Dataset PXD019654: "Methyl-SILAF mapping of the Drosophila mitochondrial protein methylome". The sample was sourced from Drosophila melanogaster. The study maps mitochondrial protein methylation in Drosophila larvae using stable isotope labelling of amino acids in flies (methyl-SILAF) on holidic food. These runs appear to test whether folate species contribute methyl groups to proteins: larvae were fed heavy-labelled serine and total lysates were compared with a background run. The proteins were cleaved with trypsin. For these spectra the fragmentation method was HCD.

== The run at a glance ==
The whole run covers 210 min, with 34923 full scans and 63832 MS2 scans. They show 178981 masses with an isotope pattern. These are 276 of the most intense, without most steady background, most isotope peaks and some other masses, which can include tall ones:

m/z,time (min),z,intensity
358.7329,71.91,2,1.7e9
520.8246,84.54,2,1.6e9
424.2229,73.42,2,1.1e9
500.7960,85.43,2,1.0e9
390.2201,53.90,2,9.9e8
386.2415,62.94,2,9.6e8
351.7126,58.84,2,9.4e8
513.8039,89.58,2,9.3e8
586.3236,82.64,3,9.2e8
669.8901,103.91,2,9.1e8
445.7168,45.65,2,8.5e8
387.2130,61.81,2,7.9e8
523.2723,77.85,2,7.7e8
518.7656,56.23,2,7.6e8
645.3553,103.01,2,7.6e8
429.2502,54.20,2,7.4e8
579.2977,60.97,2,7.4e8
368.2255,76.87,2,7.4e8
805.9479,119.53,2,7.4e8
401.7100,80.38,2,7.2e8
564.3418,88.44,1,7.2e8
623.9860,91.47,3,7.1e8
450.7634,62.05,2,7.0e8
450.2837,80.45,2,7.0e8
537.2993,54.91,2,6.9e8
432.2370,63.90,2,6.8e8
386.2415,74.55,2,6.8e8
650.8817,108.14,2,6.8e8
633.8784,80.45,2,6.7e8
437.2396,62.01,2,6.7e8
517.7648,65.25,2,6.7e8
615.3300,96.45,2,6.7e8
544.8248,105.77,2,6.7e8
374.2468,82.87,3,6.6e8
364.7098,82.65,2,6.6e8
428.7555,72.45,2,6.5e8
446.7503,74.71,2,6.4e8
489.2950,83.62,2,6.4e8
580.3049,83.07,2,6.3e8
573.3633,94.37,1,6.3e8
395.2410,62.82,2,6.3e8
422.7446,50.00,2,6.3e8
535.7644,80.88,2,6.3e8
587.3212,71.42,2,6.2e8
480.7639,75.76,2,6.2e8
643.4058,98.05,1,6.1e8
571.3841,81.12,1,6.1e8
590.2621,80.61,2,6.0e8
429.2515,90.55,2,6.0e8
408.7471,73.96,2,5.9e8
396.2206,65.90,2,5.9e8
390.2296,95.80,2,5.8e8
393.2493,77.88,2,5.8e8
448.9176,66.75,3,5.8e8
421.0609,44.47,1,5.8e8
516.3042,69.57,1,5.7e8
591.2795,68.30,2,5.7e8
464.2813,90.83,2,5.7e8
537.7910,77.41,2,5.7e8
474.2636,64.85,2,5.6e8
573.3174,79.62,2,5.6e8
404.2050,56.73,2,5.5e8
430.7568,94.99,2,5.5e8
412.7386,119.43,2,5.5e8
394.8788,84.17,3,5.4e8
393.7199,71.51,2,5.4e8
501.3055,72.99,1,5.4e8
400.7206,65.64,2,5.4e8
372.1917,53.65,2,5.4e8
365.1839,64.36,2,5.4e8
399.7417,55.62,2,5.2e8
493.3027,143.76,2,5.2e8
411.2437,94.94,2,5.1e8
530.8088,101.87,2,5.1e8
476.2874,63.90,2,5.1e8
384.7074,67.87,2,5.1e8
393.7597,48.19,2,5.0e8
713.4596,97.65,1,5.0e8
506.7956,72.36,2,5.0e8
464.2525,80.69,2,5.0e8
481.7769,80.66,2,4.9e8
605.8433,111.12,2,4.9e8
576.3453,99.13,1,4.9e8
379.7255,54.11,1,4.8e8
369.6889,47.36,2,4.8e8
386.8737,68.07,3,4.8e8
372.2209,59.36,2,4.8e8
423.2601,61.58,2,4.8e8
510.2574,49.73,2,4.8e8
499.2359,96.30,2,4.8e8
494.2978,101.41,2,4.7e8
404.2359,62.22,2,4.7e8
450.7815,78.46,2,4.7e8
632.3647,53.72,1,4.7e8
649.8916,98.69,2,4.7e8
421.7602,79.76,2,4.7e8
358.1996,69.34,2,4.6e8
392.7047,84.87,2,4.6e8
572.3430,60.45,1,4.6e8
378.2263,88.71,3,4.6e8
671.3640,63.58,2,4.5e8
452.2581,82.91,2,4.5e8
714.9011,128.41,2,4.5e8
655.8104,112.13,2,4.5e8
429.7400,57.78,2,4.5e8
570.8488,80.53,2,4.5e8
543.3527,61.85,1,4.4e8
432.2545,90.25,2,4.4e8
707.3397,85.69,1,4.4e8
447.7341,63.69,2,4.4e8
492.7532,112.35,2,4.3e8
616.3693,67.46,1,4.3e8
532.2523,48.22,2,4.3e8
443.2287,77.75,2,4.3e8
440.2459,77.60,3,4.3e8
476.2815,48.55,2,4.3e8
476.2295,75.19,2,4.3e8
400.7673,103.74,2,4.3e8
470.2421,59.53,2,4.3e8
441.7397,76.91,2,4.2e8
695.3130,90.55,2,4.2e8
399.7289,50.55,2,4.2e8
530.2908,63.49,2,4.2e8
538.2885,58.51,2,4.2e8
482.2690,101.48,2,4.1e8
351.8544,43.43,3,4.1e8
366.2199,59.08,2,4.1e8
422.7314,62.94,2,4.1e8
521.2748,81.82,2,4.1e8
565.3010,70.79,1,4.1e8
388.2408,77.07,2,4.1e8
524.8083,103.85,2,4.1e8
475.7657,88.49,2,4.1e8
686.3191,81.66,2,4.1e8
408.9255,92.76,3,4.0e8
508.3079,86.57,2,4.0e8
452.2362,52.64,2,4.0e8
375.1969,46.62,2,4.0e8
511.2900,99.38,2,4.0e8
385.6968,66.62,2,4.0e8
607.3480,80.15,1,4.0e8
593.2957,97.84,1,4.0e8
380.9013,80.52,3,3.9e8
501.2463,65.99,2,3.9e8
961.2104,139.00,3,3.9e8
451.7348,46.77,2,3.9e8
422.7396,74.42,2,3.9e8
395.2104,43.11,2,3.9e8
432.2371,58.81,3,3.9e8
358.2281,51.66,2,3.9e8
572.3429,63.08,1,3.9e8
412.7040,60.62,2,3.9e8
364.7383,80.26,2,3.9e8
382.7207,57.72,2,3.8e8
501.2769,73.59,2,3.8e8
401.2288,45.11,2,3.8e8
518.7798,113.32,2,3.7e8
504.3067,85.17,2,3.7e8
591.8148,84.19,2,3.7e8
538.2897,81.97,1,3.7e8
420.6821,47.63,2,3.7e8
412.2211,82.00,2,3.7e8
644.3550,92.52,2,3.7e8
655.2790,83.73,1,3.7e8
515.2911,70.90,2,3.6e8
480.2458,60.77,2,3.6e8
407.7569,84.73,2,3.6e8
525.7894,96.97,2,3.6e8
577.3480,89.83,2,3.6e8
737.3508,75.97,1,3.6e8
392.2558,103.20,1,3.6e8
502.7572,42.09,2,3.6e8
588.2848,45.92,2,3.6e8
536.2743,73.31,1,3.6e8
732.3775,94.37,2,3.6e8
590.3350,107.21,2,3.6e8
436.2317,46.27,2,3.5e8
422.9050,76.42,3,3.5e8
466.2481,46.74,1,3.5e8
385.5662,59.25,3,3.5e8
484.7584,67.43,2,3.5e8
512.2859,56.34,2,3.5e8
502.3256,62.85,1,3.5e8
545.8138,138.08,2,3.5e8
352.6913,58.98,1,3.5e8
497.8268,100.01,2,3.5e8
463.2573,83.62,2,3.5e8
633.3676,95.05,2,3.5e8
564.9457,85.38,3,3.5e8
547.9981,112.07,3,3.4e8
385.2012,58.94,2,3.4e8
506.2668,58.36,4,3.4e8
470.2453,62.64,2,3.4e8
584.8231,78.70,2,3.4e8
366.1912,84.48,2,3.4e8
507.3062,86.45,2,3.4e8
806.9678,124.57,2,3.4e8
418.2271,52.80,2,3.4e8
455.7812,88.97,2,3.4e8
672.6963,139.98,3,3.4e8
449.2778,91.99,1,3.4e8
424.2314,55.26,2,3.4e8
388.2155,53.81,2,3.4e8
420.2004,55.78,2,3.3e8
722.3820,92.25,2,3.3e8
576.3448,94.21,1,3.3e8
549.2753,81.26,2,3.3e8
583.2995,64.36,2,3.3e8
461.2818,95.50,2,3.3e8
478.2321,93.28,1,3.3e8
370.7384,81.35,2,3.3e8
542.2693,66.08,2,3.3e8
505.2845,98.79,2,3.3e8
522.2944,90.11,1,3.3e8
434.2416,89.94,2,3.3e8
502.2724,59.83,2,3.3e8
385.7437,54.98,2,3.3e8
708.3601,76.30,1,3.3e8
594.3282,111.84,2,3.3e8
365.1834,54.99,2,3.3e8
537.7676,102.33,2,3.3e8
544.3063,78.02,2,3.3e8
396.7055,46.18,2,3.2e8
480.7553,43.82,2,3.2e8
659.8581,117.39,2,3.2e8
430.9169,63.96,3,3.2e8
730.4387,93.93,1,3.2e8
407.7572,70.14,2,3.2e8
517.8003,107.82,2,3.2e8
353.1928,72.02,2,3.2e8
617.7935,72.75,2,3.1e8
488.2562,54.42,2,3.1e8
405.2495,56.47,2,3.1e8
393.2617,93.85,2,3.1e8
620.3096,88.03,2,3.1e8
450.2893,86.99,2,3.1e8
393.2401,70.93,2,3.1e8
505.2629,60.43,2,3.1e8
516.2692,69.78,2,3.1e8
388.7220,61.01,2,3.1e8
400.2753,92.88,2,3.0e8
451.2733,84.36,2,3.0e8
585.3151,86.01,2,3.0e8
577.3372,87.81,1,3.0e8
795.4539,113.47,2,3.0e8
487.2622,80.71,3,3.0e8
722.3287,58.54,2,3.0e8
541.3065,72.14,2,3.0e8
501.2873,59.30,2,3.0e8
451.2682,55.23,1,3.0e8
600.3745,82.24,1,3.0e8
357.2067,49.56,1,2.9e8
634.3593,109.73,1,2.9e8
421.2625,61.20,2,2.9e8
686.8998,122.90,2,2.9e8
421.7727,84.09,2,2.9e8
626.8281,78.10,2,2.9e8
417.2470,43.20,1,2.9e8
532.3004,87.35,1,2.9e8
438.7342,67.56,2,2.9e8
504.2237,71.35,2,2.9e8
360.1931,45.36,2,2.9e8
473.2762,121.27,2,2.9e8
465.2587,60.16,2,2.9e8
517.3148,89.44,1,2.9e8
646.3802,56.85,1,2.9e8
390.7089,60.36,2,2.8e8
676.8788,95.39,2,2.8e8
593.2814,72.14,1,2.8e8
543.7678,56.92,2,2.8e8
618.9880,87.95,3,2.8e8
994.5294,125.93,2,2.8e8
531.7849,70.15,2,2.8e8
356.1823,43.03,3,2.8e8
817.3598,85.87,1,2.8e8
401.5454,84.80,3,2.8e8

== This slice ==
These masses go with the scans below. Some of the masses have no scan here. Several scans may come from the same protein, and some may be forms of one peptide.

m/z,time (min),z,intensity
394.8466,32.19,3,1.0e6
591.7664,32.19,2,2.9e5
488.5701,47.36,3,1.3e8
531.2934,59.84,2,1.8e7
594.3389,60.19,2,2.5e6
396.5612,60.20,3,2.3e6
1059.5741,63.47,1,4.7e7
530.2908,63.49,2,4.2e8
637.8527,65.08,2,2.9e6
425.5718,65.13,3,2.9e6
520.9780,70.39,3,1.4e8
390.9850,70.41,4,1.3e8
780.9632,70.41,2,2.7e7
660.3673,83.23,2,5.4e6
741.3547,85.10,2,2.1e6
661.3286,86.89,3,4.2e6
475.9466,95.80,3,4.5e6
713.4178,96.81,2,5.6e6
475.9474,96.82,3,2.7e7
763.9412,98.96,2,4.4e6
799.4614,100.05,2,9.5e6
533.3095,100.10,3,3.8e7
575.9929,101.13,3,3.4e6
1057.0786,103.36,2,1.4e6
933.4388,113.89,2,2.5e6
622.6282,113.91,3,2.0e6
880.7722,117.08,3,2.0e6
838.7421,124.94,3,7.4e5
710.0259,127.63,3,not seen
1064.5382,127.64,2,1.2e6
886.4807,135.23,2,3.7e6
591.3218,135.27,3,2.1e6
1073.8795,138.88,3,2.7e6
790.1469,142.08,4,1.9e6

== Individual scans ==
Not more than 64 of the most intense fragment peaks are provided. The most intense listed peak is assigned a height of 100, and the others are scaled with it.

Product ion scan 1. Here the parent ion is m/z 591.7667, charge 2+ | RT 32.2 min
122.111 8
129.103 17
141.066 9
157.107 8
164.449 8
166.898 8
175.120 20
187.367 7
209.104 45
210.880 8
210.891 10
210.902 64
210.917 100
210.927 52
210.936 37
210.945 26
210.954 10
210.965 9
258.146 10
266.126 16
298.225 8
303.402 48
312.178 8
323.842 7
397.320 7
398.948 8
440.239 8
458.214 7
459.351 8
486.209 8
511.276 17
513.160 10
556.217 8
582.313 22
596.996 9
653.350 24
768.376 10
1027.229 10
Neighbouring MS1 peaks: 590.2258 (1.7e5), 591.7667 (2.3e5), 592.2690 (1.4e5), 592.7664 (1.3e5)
Candidates:
* AGGDNDAAAQHR	99%
Assignments: y1 +R (175.120) | y2 +H (312.178) | y3 +Q (440.239) | y4 +A (511.276) | y5 +A (582.313) | y6 +A (653.350) | y7 +D (768.376) | y1-H2O (157.107) | b6-NH3 (513.160)

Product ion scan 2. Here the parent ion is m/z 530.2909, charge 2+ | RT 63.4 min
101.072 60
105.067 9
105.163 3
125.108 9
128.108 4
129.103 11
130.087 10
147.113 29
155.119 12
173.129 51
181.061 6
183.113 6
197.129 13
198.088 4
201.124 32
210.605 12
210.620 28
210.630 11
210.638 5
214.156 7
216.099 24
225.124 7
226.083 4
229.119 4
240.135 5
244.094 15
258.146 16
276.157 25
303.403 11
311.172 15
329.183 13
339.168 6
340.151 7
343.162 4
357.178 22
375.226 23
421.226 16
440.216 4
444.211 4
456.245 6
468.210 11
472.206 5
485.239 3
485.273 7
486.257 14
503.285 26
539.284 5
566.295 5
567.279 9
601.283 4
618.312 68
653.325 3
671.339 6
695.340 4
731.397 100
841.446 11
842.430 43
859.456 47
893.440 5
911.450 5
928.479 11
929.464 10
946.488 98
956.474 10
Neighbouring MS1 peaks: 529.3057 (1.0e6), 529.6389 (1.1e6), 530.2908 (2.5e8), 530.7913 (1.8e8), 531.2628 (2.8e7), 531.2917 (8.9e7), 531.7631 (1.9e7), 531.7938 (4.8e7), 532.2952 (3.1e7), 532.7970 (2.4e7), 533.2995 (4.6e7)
Candidates:
* LSQLDQVEK	99%
Assignments: y1 +K (147.113) | y2 +E (276.157) | y3 +V (375.226) | y4 +Q (503.285) | y5 +D (618.312) | y6 +L (731.397) | y7 +Q (859.456) | y8 +S (946.488) | b2 +LS (201.124) | b3 +Q (329.183) | y1-H2O (129.103) | y1-NH3 (130.087) | y2-H2O (258.146) | y4-H2O (485.273) | y4-NH3 (486.257) | y5-NH3 (601.283) | y7-H2O (841.446) | y7-NH3 (842.430) | y7-H2O^2+ (421.226) | y8-H2O (928.479) | y8-NH3 (929.464) | b2-H2O (183.113) | b3-H2O (311.172) | b5-H2O (539.284) | a2 (173.129) | int. SQ-H2O (198.088) | int. SQ (216.099) | int. LD (229.119) | int. DQ (244.094) | int. DQV (343.162) | int. QLD (357.178) | int. SQLD (444.211) | int. LDQV (456.245) | int. DQVE (472.206) | int. QLDQ (485.239) | Imm-Q (101.072)

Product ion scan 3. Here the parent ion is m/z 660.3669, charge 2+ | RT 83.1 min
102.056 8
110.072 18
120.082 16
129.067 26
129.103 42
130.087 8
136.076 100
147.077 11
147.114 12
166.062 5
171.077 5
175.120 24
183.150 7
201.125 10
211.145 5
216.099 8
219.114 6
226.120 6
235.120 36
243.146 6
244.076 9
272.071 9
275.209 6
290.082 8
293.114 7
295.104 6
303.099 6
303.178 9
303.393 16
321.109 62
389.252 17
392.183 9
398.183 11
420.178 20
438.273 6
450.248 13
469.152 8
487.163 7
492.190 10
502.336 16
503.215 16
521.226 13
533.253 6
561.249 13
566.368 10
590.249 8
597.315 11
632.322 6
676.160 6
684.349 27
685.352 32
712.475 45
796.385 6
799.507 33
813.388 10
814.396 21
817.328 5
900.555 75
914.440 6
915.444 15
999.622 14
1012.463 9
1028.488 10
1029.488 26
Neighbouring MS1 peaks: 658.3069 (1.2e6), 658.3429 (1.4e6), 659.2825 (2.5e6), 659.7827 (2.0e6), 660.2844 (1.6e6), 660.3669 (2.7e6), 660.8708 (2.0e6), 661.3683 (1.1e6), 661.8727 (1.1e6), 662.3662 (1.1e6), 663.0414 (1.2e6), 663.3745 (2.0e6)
Candidates:
* (fo)-EYVTSPIINKK	85%
Assignments: y1 +K (147.114) | y2 +K (275.209) | y3 +N (389.252) | y4 +I (502.336) | y6 +PI (712.475) | y7 +S (799.507) | y8 +T (900.555) | y9 +V (999.622) | b2 +(fo)-EY (321.109) | b3 +V (420.178) | b4 +T (521.226) | y1-H2O (129.103) | y1-NH3 (130.087) | b2-H2O (303.099) | b4-H2O (503.215) | b5-H2O (590.249) | a2 (293.114) | a3 (392.183) | int. PI-CO (183.150) | int. VT (201.125) | int. PI (211.145) | int. NK (243.146) | int. PIIN (438.273) | int. PIINK (566.368) | Imm-E (102.056) | Imm-Y (136.076)

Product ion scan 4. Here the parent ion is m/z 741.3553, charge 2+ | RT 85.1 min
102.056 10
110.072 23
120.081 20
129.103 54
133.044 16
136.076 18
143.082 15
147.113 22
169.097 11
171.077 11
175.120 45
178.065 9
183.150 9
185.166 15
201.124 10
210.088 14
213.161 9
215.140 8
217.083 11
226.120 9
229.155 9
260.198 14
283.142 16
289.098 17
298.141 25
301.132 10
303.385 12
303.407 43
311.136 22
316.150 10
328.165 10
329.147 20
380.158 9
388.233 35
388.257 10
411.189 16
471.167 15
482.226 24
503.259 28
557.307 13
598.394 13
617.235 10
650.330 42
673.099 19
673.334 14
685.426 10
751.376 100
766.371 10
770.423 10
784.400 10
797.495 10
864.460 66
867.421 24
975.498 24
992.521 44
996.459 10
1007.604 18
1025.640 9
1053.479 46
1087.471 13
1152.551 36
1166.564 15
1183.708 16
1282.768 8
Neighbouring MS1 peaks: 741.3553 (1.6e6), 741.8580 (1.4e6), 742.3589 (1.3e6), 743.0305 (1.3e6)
Candidates:
* VSELGETGC(cam)VQFR	90%
Assignments: y1 +R (175.120) | y6 (766.371) | y7 +T (867.421) | y8 +E (996.459) | y9 +G (1053.479) | y10 +L (1166.564) | b3 +VSE (316.150) | b2-H2O (169.097) | b3-H2O (298.141) | Imm-E (102.056) | Imm-F (120.081) | Imm-C(cam) (133.044)

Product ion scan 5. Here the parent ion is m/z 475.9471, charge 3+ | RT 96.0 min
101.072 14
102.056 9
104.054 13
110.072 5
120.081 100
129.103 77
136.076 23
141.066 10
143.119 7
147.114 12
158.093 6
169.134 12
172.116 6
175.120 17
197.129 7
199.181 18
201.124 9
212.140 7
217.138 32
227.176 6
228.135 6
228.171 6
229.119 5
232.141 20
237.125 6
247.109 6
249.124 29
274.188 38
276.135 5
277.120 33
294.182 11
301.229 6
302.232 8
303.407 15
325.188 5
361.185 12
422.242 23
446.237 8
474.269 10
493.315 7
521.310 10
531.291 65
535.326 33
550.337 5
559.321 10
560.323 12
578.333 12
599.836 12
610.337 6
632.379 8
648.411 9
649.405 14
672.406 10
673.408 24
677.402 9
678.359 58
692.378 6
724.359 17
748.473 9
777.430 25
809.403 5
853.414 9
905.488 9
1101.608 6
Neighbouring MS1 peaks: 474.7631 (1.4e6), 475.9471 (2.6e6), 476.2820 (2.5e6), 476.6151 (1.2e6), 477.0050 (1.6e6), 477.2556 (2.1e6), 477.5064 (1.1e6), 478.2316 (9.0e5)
Candidates:
* VKPPVQVFGLEGR	99%
Assignments: y1 +R (175.120) | y2 +G (232.141) | y3 +E (361.185) | y4 +L (474.269) | y5 +G (531.291) | y6 +F (678.359) | y7 +V (777.430) | y8 +Q (905.488) | y10 +PV (1101.608) | y11^2+ +P (599.836) | b2 +VK (228.171) | b6 (649.405) | b7 +V (748.473) | y1-NH3 (158.093) | b6-NH3 (632.379) | int. PPV (294.182) | int. PVQ (325.188) | int. PPVQ (422.242) | int. PPVQV (521.310) | Imm-Q (101.072) | Imm-E (102.056) | Imm-F (120.081)

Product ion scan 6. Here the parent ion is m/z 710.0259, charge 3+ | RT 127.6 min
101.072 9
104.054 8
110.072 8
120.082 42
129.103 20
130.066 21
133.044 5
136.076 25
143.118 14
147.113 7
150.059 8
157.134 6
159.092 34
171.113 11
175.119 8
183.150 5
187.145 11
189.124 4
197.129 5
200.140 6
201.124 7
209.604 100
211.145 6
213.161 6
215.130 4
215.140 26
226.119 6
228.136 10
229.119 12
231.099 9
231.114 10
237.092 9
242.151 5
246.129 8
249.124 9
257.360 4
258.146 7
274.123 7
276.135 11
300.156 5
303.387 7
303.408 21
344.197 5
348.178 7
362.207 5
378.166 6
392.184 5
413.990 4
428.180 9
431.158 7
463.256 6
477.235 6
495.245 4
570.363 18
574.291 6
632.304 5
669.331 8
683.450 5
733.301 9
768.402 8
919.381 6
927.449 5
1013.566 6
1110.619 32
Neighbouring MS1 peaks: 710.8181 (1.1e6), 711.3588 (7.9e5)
Candidates:
* C(cam)LIGEC(cam)WVPTNDLPVVQK	90%
Assignments: y1 +K (147.113) | y5 (570.363) | y6 +L (683.450) | y9 +TND (1013.566) | y10 +P (1110.619) | b2 +C(cam)L (274.123) | b6 (733.301) | b7 +W (919.381) | y1-H2O (129.103) | y2-NH3 (258.146) | a1 (133.044) | a2 (246.129) | int. IGE (300.156) | int. PTND (428.180) | Imm-Q (101.072) | Imm-W (159.092)

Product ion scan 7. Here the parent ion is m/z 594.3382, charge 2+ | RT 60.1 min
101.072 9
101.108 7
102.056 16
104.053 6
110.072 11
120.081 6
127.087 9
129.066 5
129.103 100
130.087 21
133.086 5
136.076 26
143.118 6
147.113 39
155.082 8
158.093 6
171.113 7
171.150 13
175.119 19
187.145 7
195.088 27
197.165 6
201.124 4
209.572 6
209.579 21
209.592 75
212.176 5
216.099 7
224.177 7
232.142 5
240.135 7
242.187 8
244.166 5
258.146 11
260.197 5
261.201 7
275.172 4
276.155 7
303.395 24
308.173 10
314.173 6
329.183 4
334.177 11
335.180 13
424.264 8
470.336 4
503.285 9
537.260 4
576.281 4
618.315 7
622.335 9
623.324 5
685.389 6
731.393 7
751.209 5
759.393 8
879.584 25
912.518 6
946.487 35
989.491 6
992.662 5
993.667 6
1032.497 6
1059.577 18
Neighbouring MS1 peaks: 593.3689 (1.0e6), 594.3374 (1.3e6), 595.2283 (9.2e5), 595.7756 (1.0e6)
Against scan 2, the neutral mass is about 128.09 Da heavier. Recurring here: scan 2's y1, y2, y4, y5, y6 and y8.
Candidates:
* KLSQLDQVEK	99%
Assignments: y1 +K (147.113) | y2 +E (276.155) | y4 +QV (503.285) | y5 +D (618.315) | y6 +L (731.393) | y8 +SQ (946.487) | y9 +L (1059.577) | b2 +KL (242.187) | b6 (685.389) | b8 +QV (912.518) | y1-H2O (129.103) | y1-NH3 (130.087) | y2-H2O (258.146) | b2-H2O (224.177) | a1 (101.108) | int. LSQ (329.183) | Imm-Q (101.072) | Imm-E (102.056)

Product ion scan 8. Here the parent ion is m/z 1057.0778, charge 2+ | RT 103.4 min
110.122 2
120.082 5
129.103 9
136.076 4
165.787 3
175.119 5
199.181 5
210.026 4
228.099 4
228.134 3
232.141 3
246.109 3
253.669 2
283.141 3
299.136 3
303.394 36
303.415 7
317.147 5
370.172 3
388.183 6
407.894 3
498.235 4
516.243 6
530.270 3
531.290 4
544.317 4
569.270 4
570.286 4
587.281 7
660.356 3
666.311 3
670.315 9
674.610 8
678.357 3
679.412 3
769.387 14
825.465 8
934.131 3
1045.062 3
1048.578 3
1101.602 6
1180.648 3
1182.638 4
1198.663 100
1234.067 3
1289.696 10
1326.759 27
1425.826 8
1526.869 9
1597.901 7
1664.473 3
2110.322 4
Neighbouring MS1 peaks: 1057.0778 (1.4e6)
Compared with scan 5, this peptide measures about 687.32 Da heavier. Shared peaks include scan 5's y1, y2, y5, y6 and y10.
Candidates:
* SSAAAQATVKPPVQVFGLEGR	99%
Assignments: y1 +R (175.119) | y2 +G (232.141) | y5 +GLE (531.290) | y6 +F (678.357) | y10 (1101.602) | y11 +P (1198.663) | y12 +K (1326.759) | y13 +V (1425.826) | y14 +T (1526.869) | y15 +A (1597.901) | b3 +SSA (246.109) | b4 +A (317.147) | b5 +A (388.183) | b6 +Q (516.243) | b7 +A (587.281) | y11-H2O (1180.648) | b3-H2O (228.099) | b4-H2O (299.136) | b5-H2O (370.172) | b6-H2O (498.235) | b7-H2O (569.270) | b8-H2O (670.315) | b9-H2O (769.387) | int. VQ (228.134) | Imm-F (120.082)

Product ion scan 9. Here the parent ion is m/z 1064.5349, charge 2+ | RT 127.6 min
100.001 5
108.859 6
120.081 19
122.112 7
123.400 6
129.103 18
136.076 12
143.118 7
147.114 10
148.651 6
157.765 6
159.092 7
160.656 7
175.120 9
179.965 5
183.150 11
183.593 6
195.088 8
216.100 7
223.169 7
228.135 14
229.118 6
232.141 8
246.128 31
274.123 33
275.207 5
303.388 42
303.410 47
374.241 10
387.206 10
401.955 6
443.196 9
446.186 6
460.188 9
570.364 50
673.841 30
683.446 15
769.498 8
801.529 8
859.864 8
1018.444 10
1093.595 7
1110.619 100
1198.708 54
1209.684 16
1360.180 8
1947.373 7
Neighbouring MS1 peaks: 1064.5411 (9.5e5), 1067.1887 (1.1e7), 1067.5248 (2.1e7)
The same neutral mass as scan 6, in a different charge state and at about the same time. The peaks in common include scan 6's b2, y1, y5, y6 and y10.
Candidates:
* C(cam)LIGEC(cam)WVPTNDLPVVQK	90%
Assignments: y1 +K (147.114) | y3 +VQ (374.241) | y5 +PV (570.364) | y6 +L (683.446) | y10 (1110.619) | y11 +V (1209.684) | b2 +C(cam)L (274.123) | b3 +I (387.206) | b8 (1018.444) | y1-H2O (129.103) | y10-NH3 (1093.595) | a2 (246.128) | int. TN (216.100) | int. VQ (228.135) | int. DL (229.118) | int. C(cam)WV (446.186) | int. IGEC(cam) (460.188) | Imm-W (159.092)

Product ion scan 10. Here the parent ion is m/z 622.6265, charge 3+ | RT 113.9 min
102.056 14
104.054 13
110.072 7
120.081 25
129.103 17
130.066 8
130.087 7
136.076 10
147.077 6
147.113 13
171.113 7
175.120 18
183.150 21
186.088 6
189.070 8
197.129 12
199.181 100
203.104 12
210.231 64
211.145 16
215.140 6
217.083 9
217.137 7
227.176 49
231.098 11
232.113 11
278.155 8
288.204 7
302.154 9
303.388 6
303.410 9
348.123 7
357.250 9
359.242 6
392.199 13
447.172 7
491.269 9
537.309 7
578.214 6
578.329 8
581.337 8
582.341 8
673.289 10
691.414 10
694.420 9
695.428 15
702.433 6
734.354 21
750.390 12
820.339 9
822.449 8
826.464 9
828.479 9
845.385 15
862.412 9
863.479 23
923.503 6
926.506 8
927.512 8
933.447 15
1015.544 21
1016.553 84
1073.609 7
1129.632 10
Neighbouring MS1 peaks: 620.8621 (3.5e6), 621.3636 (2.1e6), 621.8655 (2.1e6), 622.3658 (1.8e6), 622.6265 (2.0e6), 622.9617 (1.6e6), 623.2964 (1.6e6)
Candidates:
* TESEMIELAQNEVNMK	99%
Assignments: y1 +K (147.113) | y2 +M (278.155) | y3 +N (392.199) | y4 +V (491.269) | y6 +NE (734.354) | y7 +Q (862.412) | y8 +A (933.447) | b2 +TE (231.098) | b4 +SE (447.172) | b5 +M (578.214) | b7 +IE (820.339) | y1-H2O (129.103) | y1-NH3 (130.087) | y7-NH3 (845.385) | b6-H2O (673.289) | a2 (203.104) | Imm-E (102.056) | Imm-M (104.054)

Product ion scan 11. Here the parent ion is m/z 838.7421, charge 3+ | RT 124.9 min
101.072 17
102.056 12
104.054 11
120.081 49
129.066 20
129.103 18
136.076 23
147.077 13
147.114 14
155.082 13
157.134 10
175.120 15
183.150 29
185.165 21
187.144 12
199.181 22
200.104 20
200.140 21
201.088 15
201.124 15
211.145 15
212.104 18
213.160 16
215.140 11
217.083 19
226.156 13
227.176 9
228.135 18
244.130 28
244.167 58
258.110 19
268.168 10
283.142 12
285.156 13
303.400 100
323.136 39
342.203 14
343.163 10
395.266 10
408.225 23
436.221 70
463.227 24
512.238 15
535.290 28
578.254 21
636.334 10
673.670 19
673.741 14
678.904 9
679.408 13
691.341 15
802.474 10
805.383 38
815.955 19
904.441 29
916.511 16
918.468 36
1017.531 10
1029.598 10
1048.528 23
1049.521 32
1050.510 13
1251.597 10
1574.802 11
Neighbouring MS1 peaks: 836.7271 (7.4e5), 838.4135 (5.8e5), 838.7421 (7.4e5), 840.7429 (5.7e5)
Candidates:
* VLENTQGFFSDQEVLNLDSSNR selected as M+2	85%
Assignments: y1 +R (175.120) | y4 +SSN (463.227) | y5 +D (578.254) | y6 +L (691.341) | y7 +N (805.383) | y8 +L (918.468) | y9 +V (1017.531) | b2 +VL (213.160) | b3 +E (342.203) | a2 (185.165) | Imm-Q (101.072) | Imm-E (102.056) | Imm-F (120.081)

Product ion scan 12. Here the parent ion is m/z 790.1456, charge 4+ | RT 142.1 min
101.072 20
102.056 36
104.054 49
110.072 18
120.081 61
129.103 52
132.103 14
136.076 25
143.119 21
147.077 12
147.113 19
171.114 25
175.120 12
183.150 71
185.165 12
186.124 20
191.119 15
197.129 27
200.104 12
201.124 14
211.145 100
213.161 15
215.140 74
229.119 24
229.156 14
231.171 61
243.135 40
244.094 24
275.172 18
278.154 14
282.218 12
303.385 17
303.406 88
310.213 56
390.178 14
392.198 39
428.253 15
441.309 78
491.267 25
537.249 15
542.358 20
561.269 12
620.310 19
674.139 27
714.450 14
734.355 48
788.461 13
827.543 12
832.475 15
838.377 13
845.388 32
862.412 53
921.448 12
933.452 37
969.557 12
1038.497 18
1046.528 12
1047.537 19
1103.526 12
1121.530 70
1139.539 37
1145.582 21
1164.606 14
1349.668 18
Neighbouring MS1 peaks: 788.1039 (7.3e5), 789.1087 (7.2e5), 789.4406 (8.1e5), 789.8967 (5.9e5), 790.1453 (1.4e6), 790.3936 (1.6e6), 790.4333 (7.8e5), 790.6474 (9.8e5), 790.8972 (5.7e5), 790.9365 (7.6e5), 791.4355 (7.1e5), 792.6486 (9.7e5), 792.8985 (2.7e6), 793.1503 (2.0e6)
Candidates:
* EIIDLEAHLEKTESEMIELAQNEVNMK selected as M+1	90%
Assignments: y1 +K (147.113) | y2 +M (278.154) | y3 +N (392.198) | y4 +V (491.267) | y5 +E (620.310) | y6 +N (734.355) | y7 +Q (862.412) | y8 +A (933.452) | y9 +L (1046.528) | b2 +EI (243.135) | y1-H2O (129.103) | y7-NH3 (845.388) | b10-H2O (1145.582) | a1 (102.056) | a2 (215.140) | Imm-Q (101.072) | Imm-M (104.054) | Imm-H (110.072) | y9 M+1 (1047.537)

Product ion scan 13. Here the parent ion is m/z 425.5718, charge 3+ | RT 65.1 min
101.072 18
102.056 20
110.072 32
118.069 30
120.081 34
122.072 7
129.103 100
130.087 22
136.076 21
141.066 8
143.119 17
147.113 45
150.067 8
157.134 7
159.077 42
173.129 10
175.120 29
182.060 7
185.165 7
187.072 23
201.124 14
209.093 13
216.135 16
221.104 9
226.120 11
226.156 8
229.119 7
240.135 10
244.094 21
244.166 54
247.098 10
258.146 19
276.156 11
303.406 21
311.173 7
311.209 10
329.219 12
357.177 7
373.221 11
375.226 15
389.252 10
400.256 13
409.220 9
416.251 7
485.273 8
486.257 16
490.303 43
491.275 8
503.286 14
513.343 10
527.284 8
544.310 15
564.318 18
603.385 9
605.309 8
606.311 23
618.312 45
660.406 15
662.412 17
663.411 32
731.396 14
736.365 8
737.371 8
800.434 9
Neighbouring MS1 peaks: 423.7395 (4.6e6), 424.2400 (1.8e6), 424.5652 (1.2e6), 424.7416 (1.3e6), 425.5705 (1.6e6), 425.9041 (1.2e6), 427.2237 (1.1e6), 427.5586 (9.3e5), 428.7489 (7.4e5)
Against scan 7, this peptide measures about 87.03 Da heavier. Recurring here: that scan's y1, y2, y4, y5 and y6. Moved by the same mass: that scan's b2 to 329.219 (b3 here).
Candidates:
* SKLSQLDQVEK	99%
Assignments: y1 +K (147.113) | y2 +E (276.156) | y3 +V (375.226) | y4 +Q (503.286) | y5 +D (618.312) | y6 +L (731.396) | b2 +SK (216.135) | b3 +L (329.219) | b4 +S (416.251) | b5 +Q (544.310) | y1-H2O (129.103) | y1-NH3 (130.087) | y2-H2O (258.146) | y4-H2O (485.273) | y4-NH3 (486.257) | b3-H2O (311.209) | b5-NH3 (527.284) | b9-H2O^2+ (491.275) | int. QLD (357.177) | Imm-Q (101.072) | Imm-E (102.056)

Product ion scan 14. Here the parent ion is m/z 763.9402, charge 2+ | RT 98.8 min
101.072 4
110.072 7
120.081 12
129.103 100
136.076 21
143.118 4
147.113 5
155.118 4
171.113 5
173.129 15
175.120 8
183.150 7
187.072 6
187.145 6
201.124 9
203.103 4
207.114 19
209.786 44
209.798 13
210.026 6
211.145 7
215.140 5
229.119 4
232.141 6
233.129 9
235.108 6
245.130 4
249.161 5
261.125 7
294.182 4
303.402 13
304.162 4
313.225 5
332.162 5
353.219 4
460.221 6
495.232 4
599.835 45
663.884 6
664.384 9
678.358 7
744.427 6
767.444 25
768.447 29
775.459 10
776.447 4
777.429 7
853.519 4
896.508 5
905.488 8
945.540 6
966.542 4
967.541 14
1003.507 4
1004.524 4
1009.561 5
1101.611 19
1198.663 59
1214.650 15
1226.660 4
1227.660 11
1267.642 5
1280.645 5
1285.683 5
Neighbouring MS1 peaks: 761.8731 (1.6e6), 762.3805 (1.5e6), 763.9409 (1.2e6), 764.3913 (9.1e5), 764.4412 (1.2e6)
Against scan 5, this peptide measures about 101.05 Da heavier. Shared peaks include that scan's y1, y2, y6, y7, y8, y10 and y11^2+.
Candidates:
* TVKPPVQVFGLEGR	99%
Assignments: y1 +R (175.120) | y2 +G (232.141) | y6 (678.358) | y7 +V (777.429) | y8 +Q (905.488) | y10 +PV (1101.611) | y11 +P (1198.663) | y11^2+ (599.835) | y12^2+ +K (663.884) | b2 +TV (201.124) | a2 (173.129) | int. PPV (294.182) | Imm-Q (101.072) | Imm-F (120.081) | y12^2+ M+1 (664.384)

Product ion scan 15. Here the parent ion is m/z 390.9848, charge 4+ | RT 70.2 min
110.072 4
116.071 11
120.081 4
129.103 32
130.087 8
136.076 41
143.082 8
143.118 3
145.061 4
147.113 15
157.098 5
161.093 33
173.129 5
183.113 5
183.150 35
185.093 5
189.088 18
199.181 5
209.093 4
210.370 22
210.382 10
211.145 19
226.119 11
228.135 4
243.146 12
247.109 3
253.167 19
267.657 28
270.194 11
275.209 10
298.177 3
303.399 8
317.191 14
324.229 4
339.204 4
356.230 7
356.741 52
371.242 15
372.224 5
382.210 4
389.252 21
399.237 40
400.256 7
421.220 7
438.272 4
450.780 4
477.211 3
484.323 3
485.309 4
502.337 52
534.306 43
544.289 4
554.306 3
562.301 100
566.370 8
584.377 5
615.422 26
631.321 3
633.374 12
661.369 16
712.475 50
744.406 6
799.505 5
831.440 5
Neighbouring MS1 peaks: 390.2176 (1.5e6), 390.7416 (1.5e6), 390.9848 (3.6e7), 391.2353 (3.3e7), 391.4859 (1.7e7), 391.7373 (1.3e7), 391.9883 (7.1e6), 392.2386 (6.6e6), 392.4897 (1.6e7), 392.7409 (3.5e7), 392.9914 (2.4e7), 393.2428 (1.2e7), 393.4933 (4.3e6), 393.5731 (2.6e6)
Relative to scan 3, this peptide measures about 241.19 Da heavier. Shared peaks include that scan's y1, y2, y3, y4, y6 and y7. Moved by the same mass: that scan's b2 to 562.301 (b4 here), b3 to 661.369 (b5 here).
Candidates:
* LREYVTSPIINKK	99%
Assignments: y1 +K (147.113) | y2 +K (275.209) | y3 +N (389.252) | y4 +I (502.337) | y5 +I (615.422) | y6 +P (712.475) | y6^2+ (356.741) | y7 +S (799.505) | y7^2+ (400.256) | y8^2+ +T (450.780) | b2 +LR (270.194) | b3 +E (399.237) | b4 +Y (562.301) | b5 +V (661.369) | y1-H2O (129.103) | y1-NH3 (130.087) | y3-NH3 (372.224) | y4-H2O (484.323) | y4-NH3 (485.309) | b2-NH3 (253.167) | b3-NH3 (382.210) | b4-H2O (544.289) | b6-H2O (744.406) | b7-H2O (831.440) | a3 (371.242) | a4 (534.306) | a5 (633.374) | int. SP-CO (157.098) | int. TS-CO (161.093) | int. PI-CO (183.150) | int. SP (185.093) | int. TS (189.088) | int. PI (211.145) | int. IN (228.135) | int. NK (243.146) | int. SPI (298.177) | int. PII (324.229) | int. INK (356.230) | int. PIIN (438.272) | int. PIINK (566.370) | Imm-Y (136.076)

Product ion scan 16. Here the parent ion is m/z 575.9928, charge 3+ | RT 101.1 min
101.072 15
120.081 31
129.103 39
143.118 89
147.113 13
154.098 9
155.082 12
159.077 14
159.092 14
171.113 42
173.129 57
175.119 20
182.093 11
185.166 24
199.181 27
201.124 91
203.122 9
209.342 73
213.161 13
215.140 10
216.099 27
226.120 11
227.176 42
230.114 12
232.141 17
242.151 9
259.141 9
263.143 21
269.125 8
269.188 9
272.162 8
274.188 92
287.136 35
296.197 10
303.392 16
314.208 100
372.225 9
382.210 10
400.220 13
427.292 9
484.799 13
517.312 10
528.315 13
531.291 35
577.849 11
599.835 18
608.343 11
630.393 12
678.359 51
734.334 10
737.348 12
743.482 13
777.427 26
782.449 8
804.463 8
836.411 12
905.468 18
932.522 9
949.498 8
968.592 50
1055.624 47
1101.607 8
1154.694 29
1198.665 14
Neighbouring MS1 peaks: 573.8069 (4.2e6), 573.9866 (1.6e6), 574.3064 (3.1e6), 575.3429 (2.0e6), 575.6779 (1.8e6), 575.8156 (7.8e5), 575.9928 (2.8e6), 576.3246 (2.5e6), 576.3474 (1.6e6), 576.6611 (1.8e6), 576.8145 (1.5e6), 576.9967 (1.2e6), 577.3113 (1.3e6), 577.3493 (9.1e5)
Relative to scan 14, the neutral mass is about 199.09 Da heavier. Recurring here: that scan's y1, y2, y6, y7, y10, y11 and y11^2+. Shifted by that mass: scan 14's b2 to 400.220 (b4 here).
Candidates:
* QATVKPPVQVFGLEGR	99%
Assignments: y1 +R (175.119) | y2 +G (232.141) | y5 +GLE (531.291) | y6 +F (678.359) | y7 +V (777.427) | y10 +PVQ (1101.607) | y11 +P (1198.665) | y11^2+ (599.835) | b4 (400.220) | b5 +K (528.315) | b2-H2O (182.093) | b4-H2O (382.210) | b6-NH3 (608.343) | b8-NH3 (804.463) | b9-NH3 (932.522) | a1 (101.072) | a4 (372.225) | int. ATV (272.162) | Imm-F (120.081)

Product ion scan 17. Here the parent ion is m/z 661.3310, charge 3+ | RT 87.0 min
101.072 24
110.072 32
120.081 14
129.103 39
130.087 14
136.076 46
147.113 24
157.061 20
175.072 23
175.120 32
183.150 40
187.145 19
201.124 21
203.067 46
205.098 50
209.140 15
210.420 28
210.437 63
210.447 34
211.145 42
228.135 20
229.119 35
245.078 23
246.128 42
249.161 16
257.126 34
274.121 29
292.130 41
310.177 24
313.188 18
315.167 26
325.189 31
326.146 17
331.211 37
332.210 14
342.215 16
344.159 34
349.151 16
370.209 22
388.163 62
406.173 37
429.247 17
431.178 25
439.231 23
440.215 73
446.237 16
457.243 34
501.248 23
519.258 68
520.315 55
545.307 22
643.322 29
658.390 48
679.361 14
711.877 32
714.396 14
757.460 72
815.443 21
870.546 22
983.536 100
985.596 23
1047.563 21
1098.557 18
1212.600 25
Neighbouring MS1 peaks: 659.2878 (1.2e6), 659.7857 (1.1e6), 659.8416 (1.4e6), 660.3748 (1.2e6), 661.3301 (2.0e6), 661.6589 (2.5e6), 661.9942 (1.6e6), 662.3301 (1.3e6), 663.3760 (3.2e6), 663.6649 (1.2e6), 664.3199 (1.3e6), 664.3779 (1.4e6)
Candidates:
* SDLDEPLNDPATGHPIYK	90%
Assignments: y1 +K (147.113) | y2 +Y (310.177) | y4 +PI (520.315) | y6 +GH (714.396) | y7 +T (815.443) | y9 +PA (983.536) | y10 +D (1098.557) | y11 +N (1212.600) | y13^2+ +PL (711.877) | b2 +SD (203.067) | b4 +LD (431.178) | y1-H2O (129.103) | y1-NH3 (130.087) | a2 (175.072) | int. PLN (325.189) | int. PLND (440.215) | Imm-H (110.072) | Imm-Y (136.076)

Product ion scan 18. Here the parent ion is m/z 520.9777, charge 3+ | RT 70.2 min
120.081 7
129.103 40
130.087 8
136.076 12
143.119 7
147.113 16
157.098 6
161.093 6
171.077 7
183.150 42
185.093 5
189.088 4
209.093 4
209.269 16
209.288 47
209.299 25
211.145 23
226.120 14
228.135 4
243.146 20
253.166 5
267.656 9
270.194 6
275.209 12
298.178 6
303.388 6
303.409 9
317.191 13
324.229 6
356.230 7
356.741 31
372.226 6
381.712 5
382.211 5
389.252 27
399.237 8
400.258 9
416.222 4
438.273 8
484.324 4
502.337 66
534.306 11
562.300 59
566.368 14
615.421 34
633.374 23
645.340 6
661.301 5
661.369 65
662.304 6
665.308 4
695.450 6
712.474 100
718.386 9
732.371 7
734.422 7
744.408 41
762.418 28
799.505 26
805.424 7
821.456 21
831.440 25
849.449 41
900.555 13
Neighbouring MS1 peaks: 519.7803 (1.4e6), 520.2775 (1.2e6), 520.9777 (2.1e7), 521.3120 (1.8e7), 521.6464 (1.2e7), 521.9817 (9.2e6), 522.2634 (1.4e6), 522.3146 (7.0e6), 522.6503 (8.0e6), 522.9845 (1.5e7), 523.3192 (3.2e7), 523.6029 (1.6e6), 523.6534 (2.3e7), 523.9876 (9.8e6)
The same neutral mass as scan 15, at another charge and at about the same time. Shared peaks include that scan's y2, y3, y4, y5, y6, y6^2+, y7 and y7^2+.
Candidates:
* LREYVTSPIINKK	99%
Assignments: y1 +K (147.113) | y2 +K (275.209) | y3 +N (389.252) | y4 +I (502.337) | y5 +I (615.421) | y6 +P (712.474) | y6^2+ (356.741) | y7 +S (799.505) | y7^2+ (400.258) | y8 +T (900.555) | b2 +LR (270.194) | b3 +E (399.237) | b4 +Y (562.300) | b5 +V (661.369) | b6 +T (762.418) | b6^2+ (381.712) | b7 +S (849.449) | y1-H2O (129.103) | y1-NH3 (130.087) | y3-NH3 (372.226) | y4-H2O (484.324) | y6-NH3 (695.450) | b2-NH3 (253.166) | b3-NH3 (382.211) | b6-H2O (744.408) | b7-H2O (831.440) | b7-H2O^2+ (416.222) | a4 (534.306) | a5 (633.374) | a6 (734.422) | a7 (821.456) | int. SP-CO (157.098) | int. TS-CO (161.093) | int. TS-H2O (171.077) | int. PI-CO (183.150) | int. SP (185.093) | int. TS (189.088) | int. PI (211.145) | int. IN (228.135) | int. NK (243.146) | int. SPI (298.178) | int. PII (324.229) | int. INK (356.230) | int. PIIN (438.273) | int. PIINK (566.368) | Imm-Y (136.076)

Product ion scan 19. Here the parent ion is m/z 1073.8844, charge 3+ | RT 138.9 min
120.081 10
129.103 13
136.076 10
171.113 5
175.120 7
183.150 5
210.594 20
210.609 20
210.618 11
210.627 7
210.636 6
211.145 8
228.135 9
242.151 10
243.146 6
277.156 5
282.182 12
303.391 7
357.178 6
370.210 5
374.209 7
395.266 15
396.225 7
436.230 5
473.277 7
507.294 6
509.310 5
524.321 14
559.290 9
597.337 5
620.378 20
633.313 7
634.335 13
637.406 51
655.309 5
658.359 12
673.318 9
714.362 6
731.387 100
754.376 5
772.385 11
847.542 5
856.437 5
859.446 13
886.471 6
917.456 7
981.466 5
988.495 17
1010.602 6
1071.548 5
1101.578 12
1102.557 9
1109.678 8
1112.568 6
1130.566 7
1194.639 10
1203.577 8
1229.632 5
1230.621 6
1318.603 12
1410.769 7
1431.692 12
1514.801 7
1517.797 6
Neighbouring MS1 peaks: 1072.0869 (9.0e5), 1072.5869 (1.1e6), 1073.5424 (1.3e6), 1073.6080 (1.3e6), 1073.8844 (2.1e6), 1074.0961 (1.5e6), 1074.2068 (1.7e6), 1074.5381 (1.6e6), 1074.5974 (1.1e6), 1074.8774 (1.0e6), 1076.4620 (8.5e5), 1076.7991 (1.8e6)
Candidates:
* ALSDGSAAVGSTIPSFLNVIDTNEQPPTFNR selected as M+1	90%
Assignments: y1 +R (175.120) | y3 +FN (436.230) | y5 +PT (634.335) | y6 +P (731.387) | y7 +Q (859.446) | y8 +E (988.495) | y10 +TN (1203.577) | y11 +D (1318.603) | y12 +I (1431.692) | y19^2+ (1101.578) | b8 (673.318) | b9 +V (772.385) | b13 (1130.566) | y6-NH3 (714.362) | b8-H2O (655.309) | b9-H2O (754.376) | b13-H2O (1112.568) | int. AVG (228.135) | int. AAV (242.151) | int. PSFLN (559.290) | int. PSFLNV (658.359) | Imm-F (120.081)

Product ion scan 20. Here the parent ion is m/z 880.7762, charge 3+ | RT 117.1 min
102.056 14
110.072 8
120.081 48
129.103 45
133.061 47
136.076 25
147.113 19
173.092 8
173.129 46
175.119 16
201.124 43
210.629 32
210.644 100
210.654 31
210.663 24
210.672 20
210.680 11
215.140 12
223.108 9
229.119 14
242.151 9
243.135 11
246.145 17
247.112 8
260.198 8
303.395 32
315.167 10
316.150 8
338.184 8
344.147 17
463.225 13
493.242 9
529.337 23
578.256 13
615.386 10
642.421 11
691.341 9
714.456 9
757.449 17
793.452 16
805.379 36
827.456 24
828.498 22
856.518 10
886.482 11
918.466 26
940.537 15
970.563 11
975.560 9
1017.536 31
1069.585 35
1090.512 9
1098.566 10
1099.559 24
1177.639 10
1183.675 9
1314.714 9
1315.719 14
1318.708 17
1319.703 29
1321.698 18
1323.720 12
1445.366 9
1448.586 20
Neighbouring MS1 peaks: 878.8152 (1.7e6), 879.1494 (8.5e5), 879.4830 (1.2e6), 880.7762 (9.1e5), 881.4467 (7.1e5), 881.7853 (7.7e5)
Candidates:
* KVLENTQGFFSDQEVLNLDSSNR	90%
Assignments: y1 +R (175.119) | y4 +SSN (463.225) | y5 +D (578.256) | y6 +L (691.341) | y7 +N (805.379) | y8 +L (918.466) | b9 (1017.536) | y4-H2O^2+ (223.108) | Imm-E (102.056) | Imm-F (120.081)

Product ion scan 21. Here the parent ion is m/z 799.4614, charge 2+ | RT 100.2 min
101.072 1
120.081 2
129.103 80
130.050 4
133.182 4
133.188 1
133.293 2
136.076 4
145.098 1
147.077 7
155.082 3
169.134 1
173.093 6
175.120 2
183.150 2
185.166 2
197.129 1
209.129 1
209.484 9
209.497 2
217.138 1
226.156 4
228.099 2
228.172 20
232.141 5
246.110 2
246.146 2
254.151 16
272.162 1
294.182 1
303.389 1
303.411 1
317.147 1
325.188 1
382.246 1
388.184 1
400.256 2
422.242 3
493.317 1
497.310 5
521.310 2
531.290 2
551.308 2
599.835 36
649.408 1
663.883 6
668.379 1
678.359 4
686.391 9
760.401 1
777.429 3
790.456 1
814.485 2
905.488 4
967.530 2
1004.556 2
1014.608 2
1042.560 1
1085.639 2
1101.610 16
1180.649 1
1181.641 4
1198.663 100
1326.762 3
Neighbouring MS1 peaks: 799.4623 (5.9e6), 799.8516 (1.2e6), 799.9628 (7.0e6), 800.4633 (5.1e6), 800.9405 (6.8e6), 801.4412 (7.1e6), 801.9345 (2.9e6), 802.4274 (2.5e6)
Relative to scan 14, this peptide measures about 71.04 Da heavier. Recurring here: that scan's y2, y6, y7, y8, y10, y11, y11^2+ and y12^2+. Moved by the same mass: scan 14's b2 to 272.162 (b3 here).
Candidates:
* ATVKPPVQVFGLEGR	99%
Assignments: y1 +R (175.120) | y2 +G (232.141) | y5 +GLE (531.290) | y6 +F (678.359) | y7 +V (777.429) | y8 +Q (905.488) | y9 +V (1004.556) | y10 +P (1101.610) | y10^2+ (551.308) | y11 +P (1198.663) | y11^2+ (599.835) | y12 +K (1326.762) | y12^2+ (663.883) | b2 +AT (173.093) | b3 +V (272.162) | b4 +K (400.256) | b5 +P (497.310) | y7-NH3 (760.401) | y11-H2O (1180.649) | y11-NH3 (1181.641) | b2-H2O (155.082) | b3-H2O (254.151) | b4-H2O (382.246) | a2 (145.098) | precursor-H2O^2+ (790.456) | int. PV-CO (169.134) | int. PV (197.129) | int. KP (226.156) | int. VK (228.172) | int. PPV (294.182) | int. PVQ (325.188) | int. PPVQ (422.242) | int. PPVQV (521.310) | int. PPVQVF (668.379) | Imm-Q (101.072) | Imm-F (120.081)

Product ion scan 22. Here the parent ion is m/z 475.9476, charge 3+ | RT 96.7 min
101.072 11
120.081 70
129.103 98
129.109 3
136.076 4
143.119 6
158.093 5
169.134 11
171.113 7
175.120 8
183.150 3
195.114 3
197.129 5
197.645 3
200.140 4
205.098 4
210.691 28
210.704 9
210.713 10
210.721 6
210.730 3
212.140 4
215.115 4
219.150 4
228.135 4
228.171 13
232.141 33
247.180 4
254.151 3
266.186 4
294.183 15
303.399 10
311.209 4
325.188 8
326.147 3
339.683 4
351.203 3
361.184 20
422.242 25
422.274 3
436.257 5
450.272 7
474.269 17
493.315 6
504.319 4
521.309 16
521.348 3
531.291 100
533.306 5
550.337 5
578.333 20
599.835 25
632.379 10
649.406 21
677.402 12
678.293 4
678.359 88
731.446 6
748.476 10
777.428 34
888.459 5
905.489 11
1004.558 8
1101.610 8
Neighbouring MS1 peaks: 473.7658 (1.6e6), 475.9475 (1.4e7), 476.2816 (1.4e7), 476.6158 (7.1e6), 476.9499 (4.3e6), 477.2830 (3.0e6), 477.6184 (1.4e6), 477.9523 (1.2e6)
The same precursor as scan 5. Shared peaks include that scan's y3, y4, y5, y6, y7, y8, y10 and y11^2+.
Candidates:
* VKPPVQVFGLEGR	98%
Assignments: y1 +R (175.120) | y2 +G (232.141) | y3 +E (361.184) | y4 +L (474.269) | y5 +G (531.291) | y6 +F (678.359) | y6^2+ (339.683) | y7 +V (777.428) | y8 +Q (905.489) | y9 +V (1004.558) | y10 +P (1101.610) | y11^2+ +P (599.835) | b2 +VK (228.171) | b4 +PP (422.274) | b5 +V (521.348) | b6 +Q (649.406) | b7 +V (748.476) | y1-NH3 (158.093) | y2-NH3 (215.115) | y8-NH3 (888.459) | b5-NH3 (504.319) | b6-NH3 (632.379) | b7-NH3 (731.446) | int. GL-CO (143.119) | int. PV-CO (169.134) | int. GL (171.113) | int. PP (195.114) | int. PV (197.129) | int. VQ-CO (200.140) | int. FG (205.098) | int. VQ (228.135) | int. PPV (294.183) | int. PVQ (325.188) | int. PPVQ (422.242) | int. PPVQV (521.309) | Imm-Q (101.072) | Imm-F (120.081)

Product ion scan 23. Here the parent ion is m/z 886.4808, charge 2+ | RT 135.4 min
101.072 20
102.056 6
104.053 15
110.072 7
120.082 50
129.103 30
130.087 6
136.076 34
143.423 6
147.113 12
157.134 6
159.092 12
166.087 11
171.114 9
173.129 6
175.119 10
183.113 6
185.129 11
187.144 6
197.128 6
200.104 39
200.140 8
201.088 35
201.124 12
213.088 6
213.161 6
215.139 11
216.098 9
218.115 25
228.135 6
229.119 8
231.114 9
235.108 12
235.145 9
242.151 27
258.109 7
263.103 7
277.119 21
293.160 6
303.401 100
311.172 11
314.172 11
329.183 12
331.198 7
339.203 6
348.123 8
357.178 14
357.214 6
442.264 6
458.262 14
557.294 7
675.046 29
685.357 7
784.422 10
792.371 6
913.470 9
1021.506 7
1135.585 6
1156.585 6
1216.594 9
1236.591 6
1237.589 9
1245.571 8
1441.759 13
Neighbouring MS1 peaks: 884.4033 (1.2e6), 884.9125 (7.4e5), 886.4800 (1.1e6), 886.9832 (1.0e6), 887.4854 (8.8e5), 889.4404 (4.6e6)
Candidates:
* LSQLDQVEKDLTALQA	99%
Assignments: y2 +QA (218.115) | y3 +L (331.198) | b2 +LS (201.124) | b3 +Q (329.183) | b4 +L (442.264) | b5 +D (557.294) | b6 +Q (685.357) | b7 +V (784.422) | b8 +E (913.470) | b10 +KD (1156.585) | b13 +LTA (1441.759) | y2-H2O (200.104) | y2-NH3 (201.088) | y3-NH3 (314.172) | b2-H2O (183.113) | b3-H2O (311.172) | a2 (173.129) | int. VEK-H2O (339.203) | int. QLD (357.178) | int. VEK (357.214) | int. KDLT (458.262) | Imm-Q (101.072) | Imm-E (102.056)

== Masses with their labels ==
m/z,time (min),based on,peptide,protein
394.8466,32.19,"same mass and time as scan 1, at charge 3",AGGDNDAAAQHR,Vha100-2
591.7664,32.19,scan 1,AGGDNDAAAQHR,Vha100-2
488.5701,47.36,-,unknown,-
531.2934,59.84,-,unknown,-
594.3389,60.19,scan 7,KLSQLDQVEK,ATPsynO
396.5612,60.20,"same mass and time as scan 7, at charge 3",KLSQLDQVEK,ATPsynO
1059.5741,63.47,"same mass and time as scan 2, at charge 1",LSQLDQVEK,ATPsynO
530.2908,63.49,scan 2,LSQLDQVEK,ATPsynO
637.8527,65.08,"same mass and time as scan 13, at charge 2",SKLSQLDQVEK,ATPsynO
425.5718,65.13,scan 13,SKLSQLDQVEK,ATPsynO
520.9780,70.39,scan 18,LREYVTSPIINKK,ATPsynO
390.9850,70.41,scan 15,LREYVTSPIINKK,ATPsynO
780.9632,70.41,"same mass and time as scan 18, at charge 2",LREYVTSPIINKK,ATPsynO
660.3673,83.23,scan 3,(fo)-EYVTSPIINKK,ATPsynO
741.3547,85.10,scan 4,VSELGETGC(cam)VQFR,Vha100-2
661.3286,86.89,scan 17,SDLDEPLNDPATGHPIYK,Vha100-2
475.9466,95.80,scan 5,VKPPVQVFGLEGR,ATPsynO
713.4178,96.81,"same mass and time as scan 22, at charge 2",VKPPVQVFGLEGR,ATPsynO
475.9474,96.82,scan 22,VKPPVQVFGLEGR,ATPsynO
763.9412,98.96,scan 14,TVKPPVQVFGLEGR,ATPsynO
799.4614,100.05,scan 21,ATVKPPVQVFGLEGR,ATPsynO
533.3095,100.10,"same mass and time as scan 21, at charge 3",ATVKPPVQVFGLEGR,ATPsynO
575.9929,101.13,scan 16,QATVKPPVQVFGLEGR,ATPsynO
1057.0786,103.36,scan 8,SSAAAQATVKPPVQVFGLEGR,ATPsynO
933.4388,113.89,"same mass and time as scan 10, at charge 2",TESEMIELAQNEVNMK,Vha100-2
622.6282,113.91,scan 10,TESEMIELAQNEVNMK,Vha100-2
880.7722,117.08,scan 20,KVLENTQGFFSDQEVLNLDSSNR,Vha100-2
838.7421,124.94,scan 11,VLENTQGFFSDQEVLNLDSSNR selected as M+2,Vha100-2
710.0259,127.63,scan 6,C(cam)LIGEC(cam)WVPTNDLPVVQK,Vha100-2
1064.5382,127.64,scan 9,C(cam)LIGEC(cam)WVPTNDLPVVQK,Vha100-2
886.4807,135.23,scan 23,LSQLDQVEKDLTALQA,ATPsynO
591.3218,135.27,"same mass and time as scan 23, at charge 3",LSQLDQVEKDLTALQA,ATPsynO
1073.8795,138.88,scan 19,ALSDGSAAVGSTIPSFLNVIDTNEQPPTFNR selected as M+1,Vha100-2
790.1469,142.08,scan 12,EIIDLEAHLEKTESEMIELAQNEVNMK selected as M+1,Vha100-2

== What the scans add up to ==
- Scans 1, 4, 6, 9, 10, 11, 12, 17, 19 and 20: 9 peptides of V-type proton ATPase subunit a (Vha100-2, Q9VE75). These scans cover residues 26-38, 94-120, 131-165, 200-217 and 318-366 of its 834 residues.
- Scans 2, 3, 5, 7, 8, 13, 14, 15, 16, 18, 21, 22 and 23: 11 peptides of ATP synthase subunit O, mitochondrial (ATPsynO, Q24439). These scans cover residues 15-35, 45-62 and 70-82 of its 209 residues.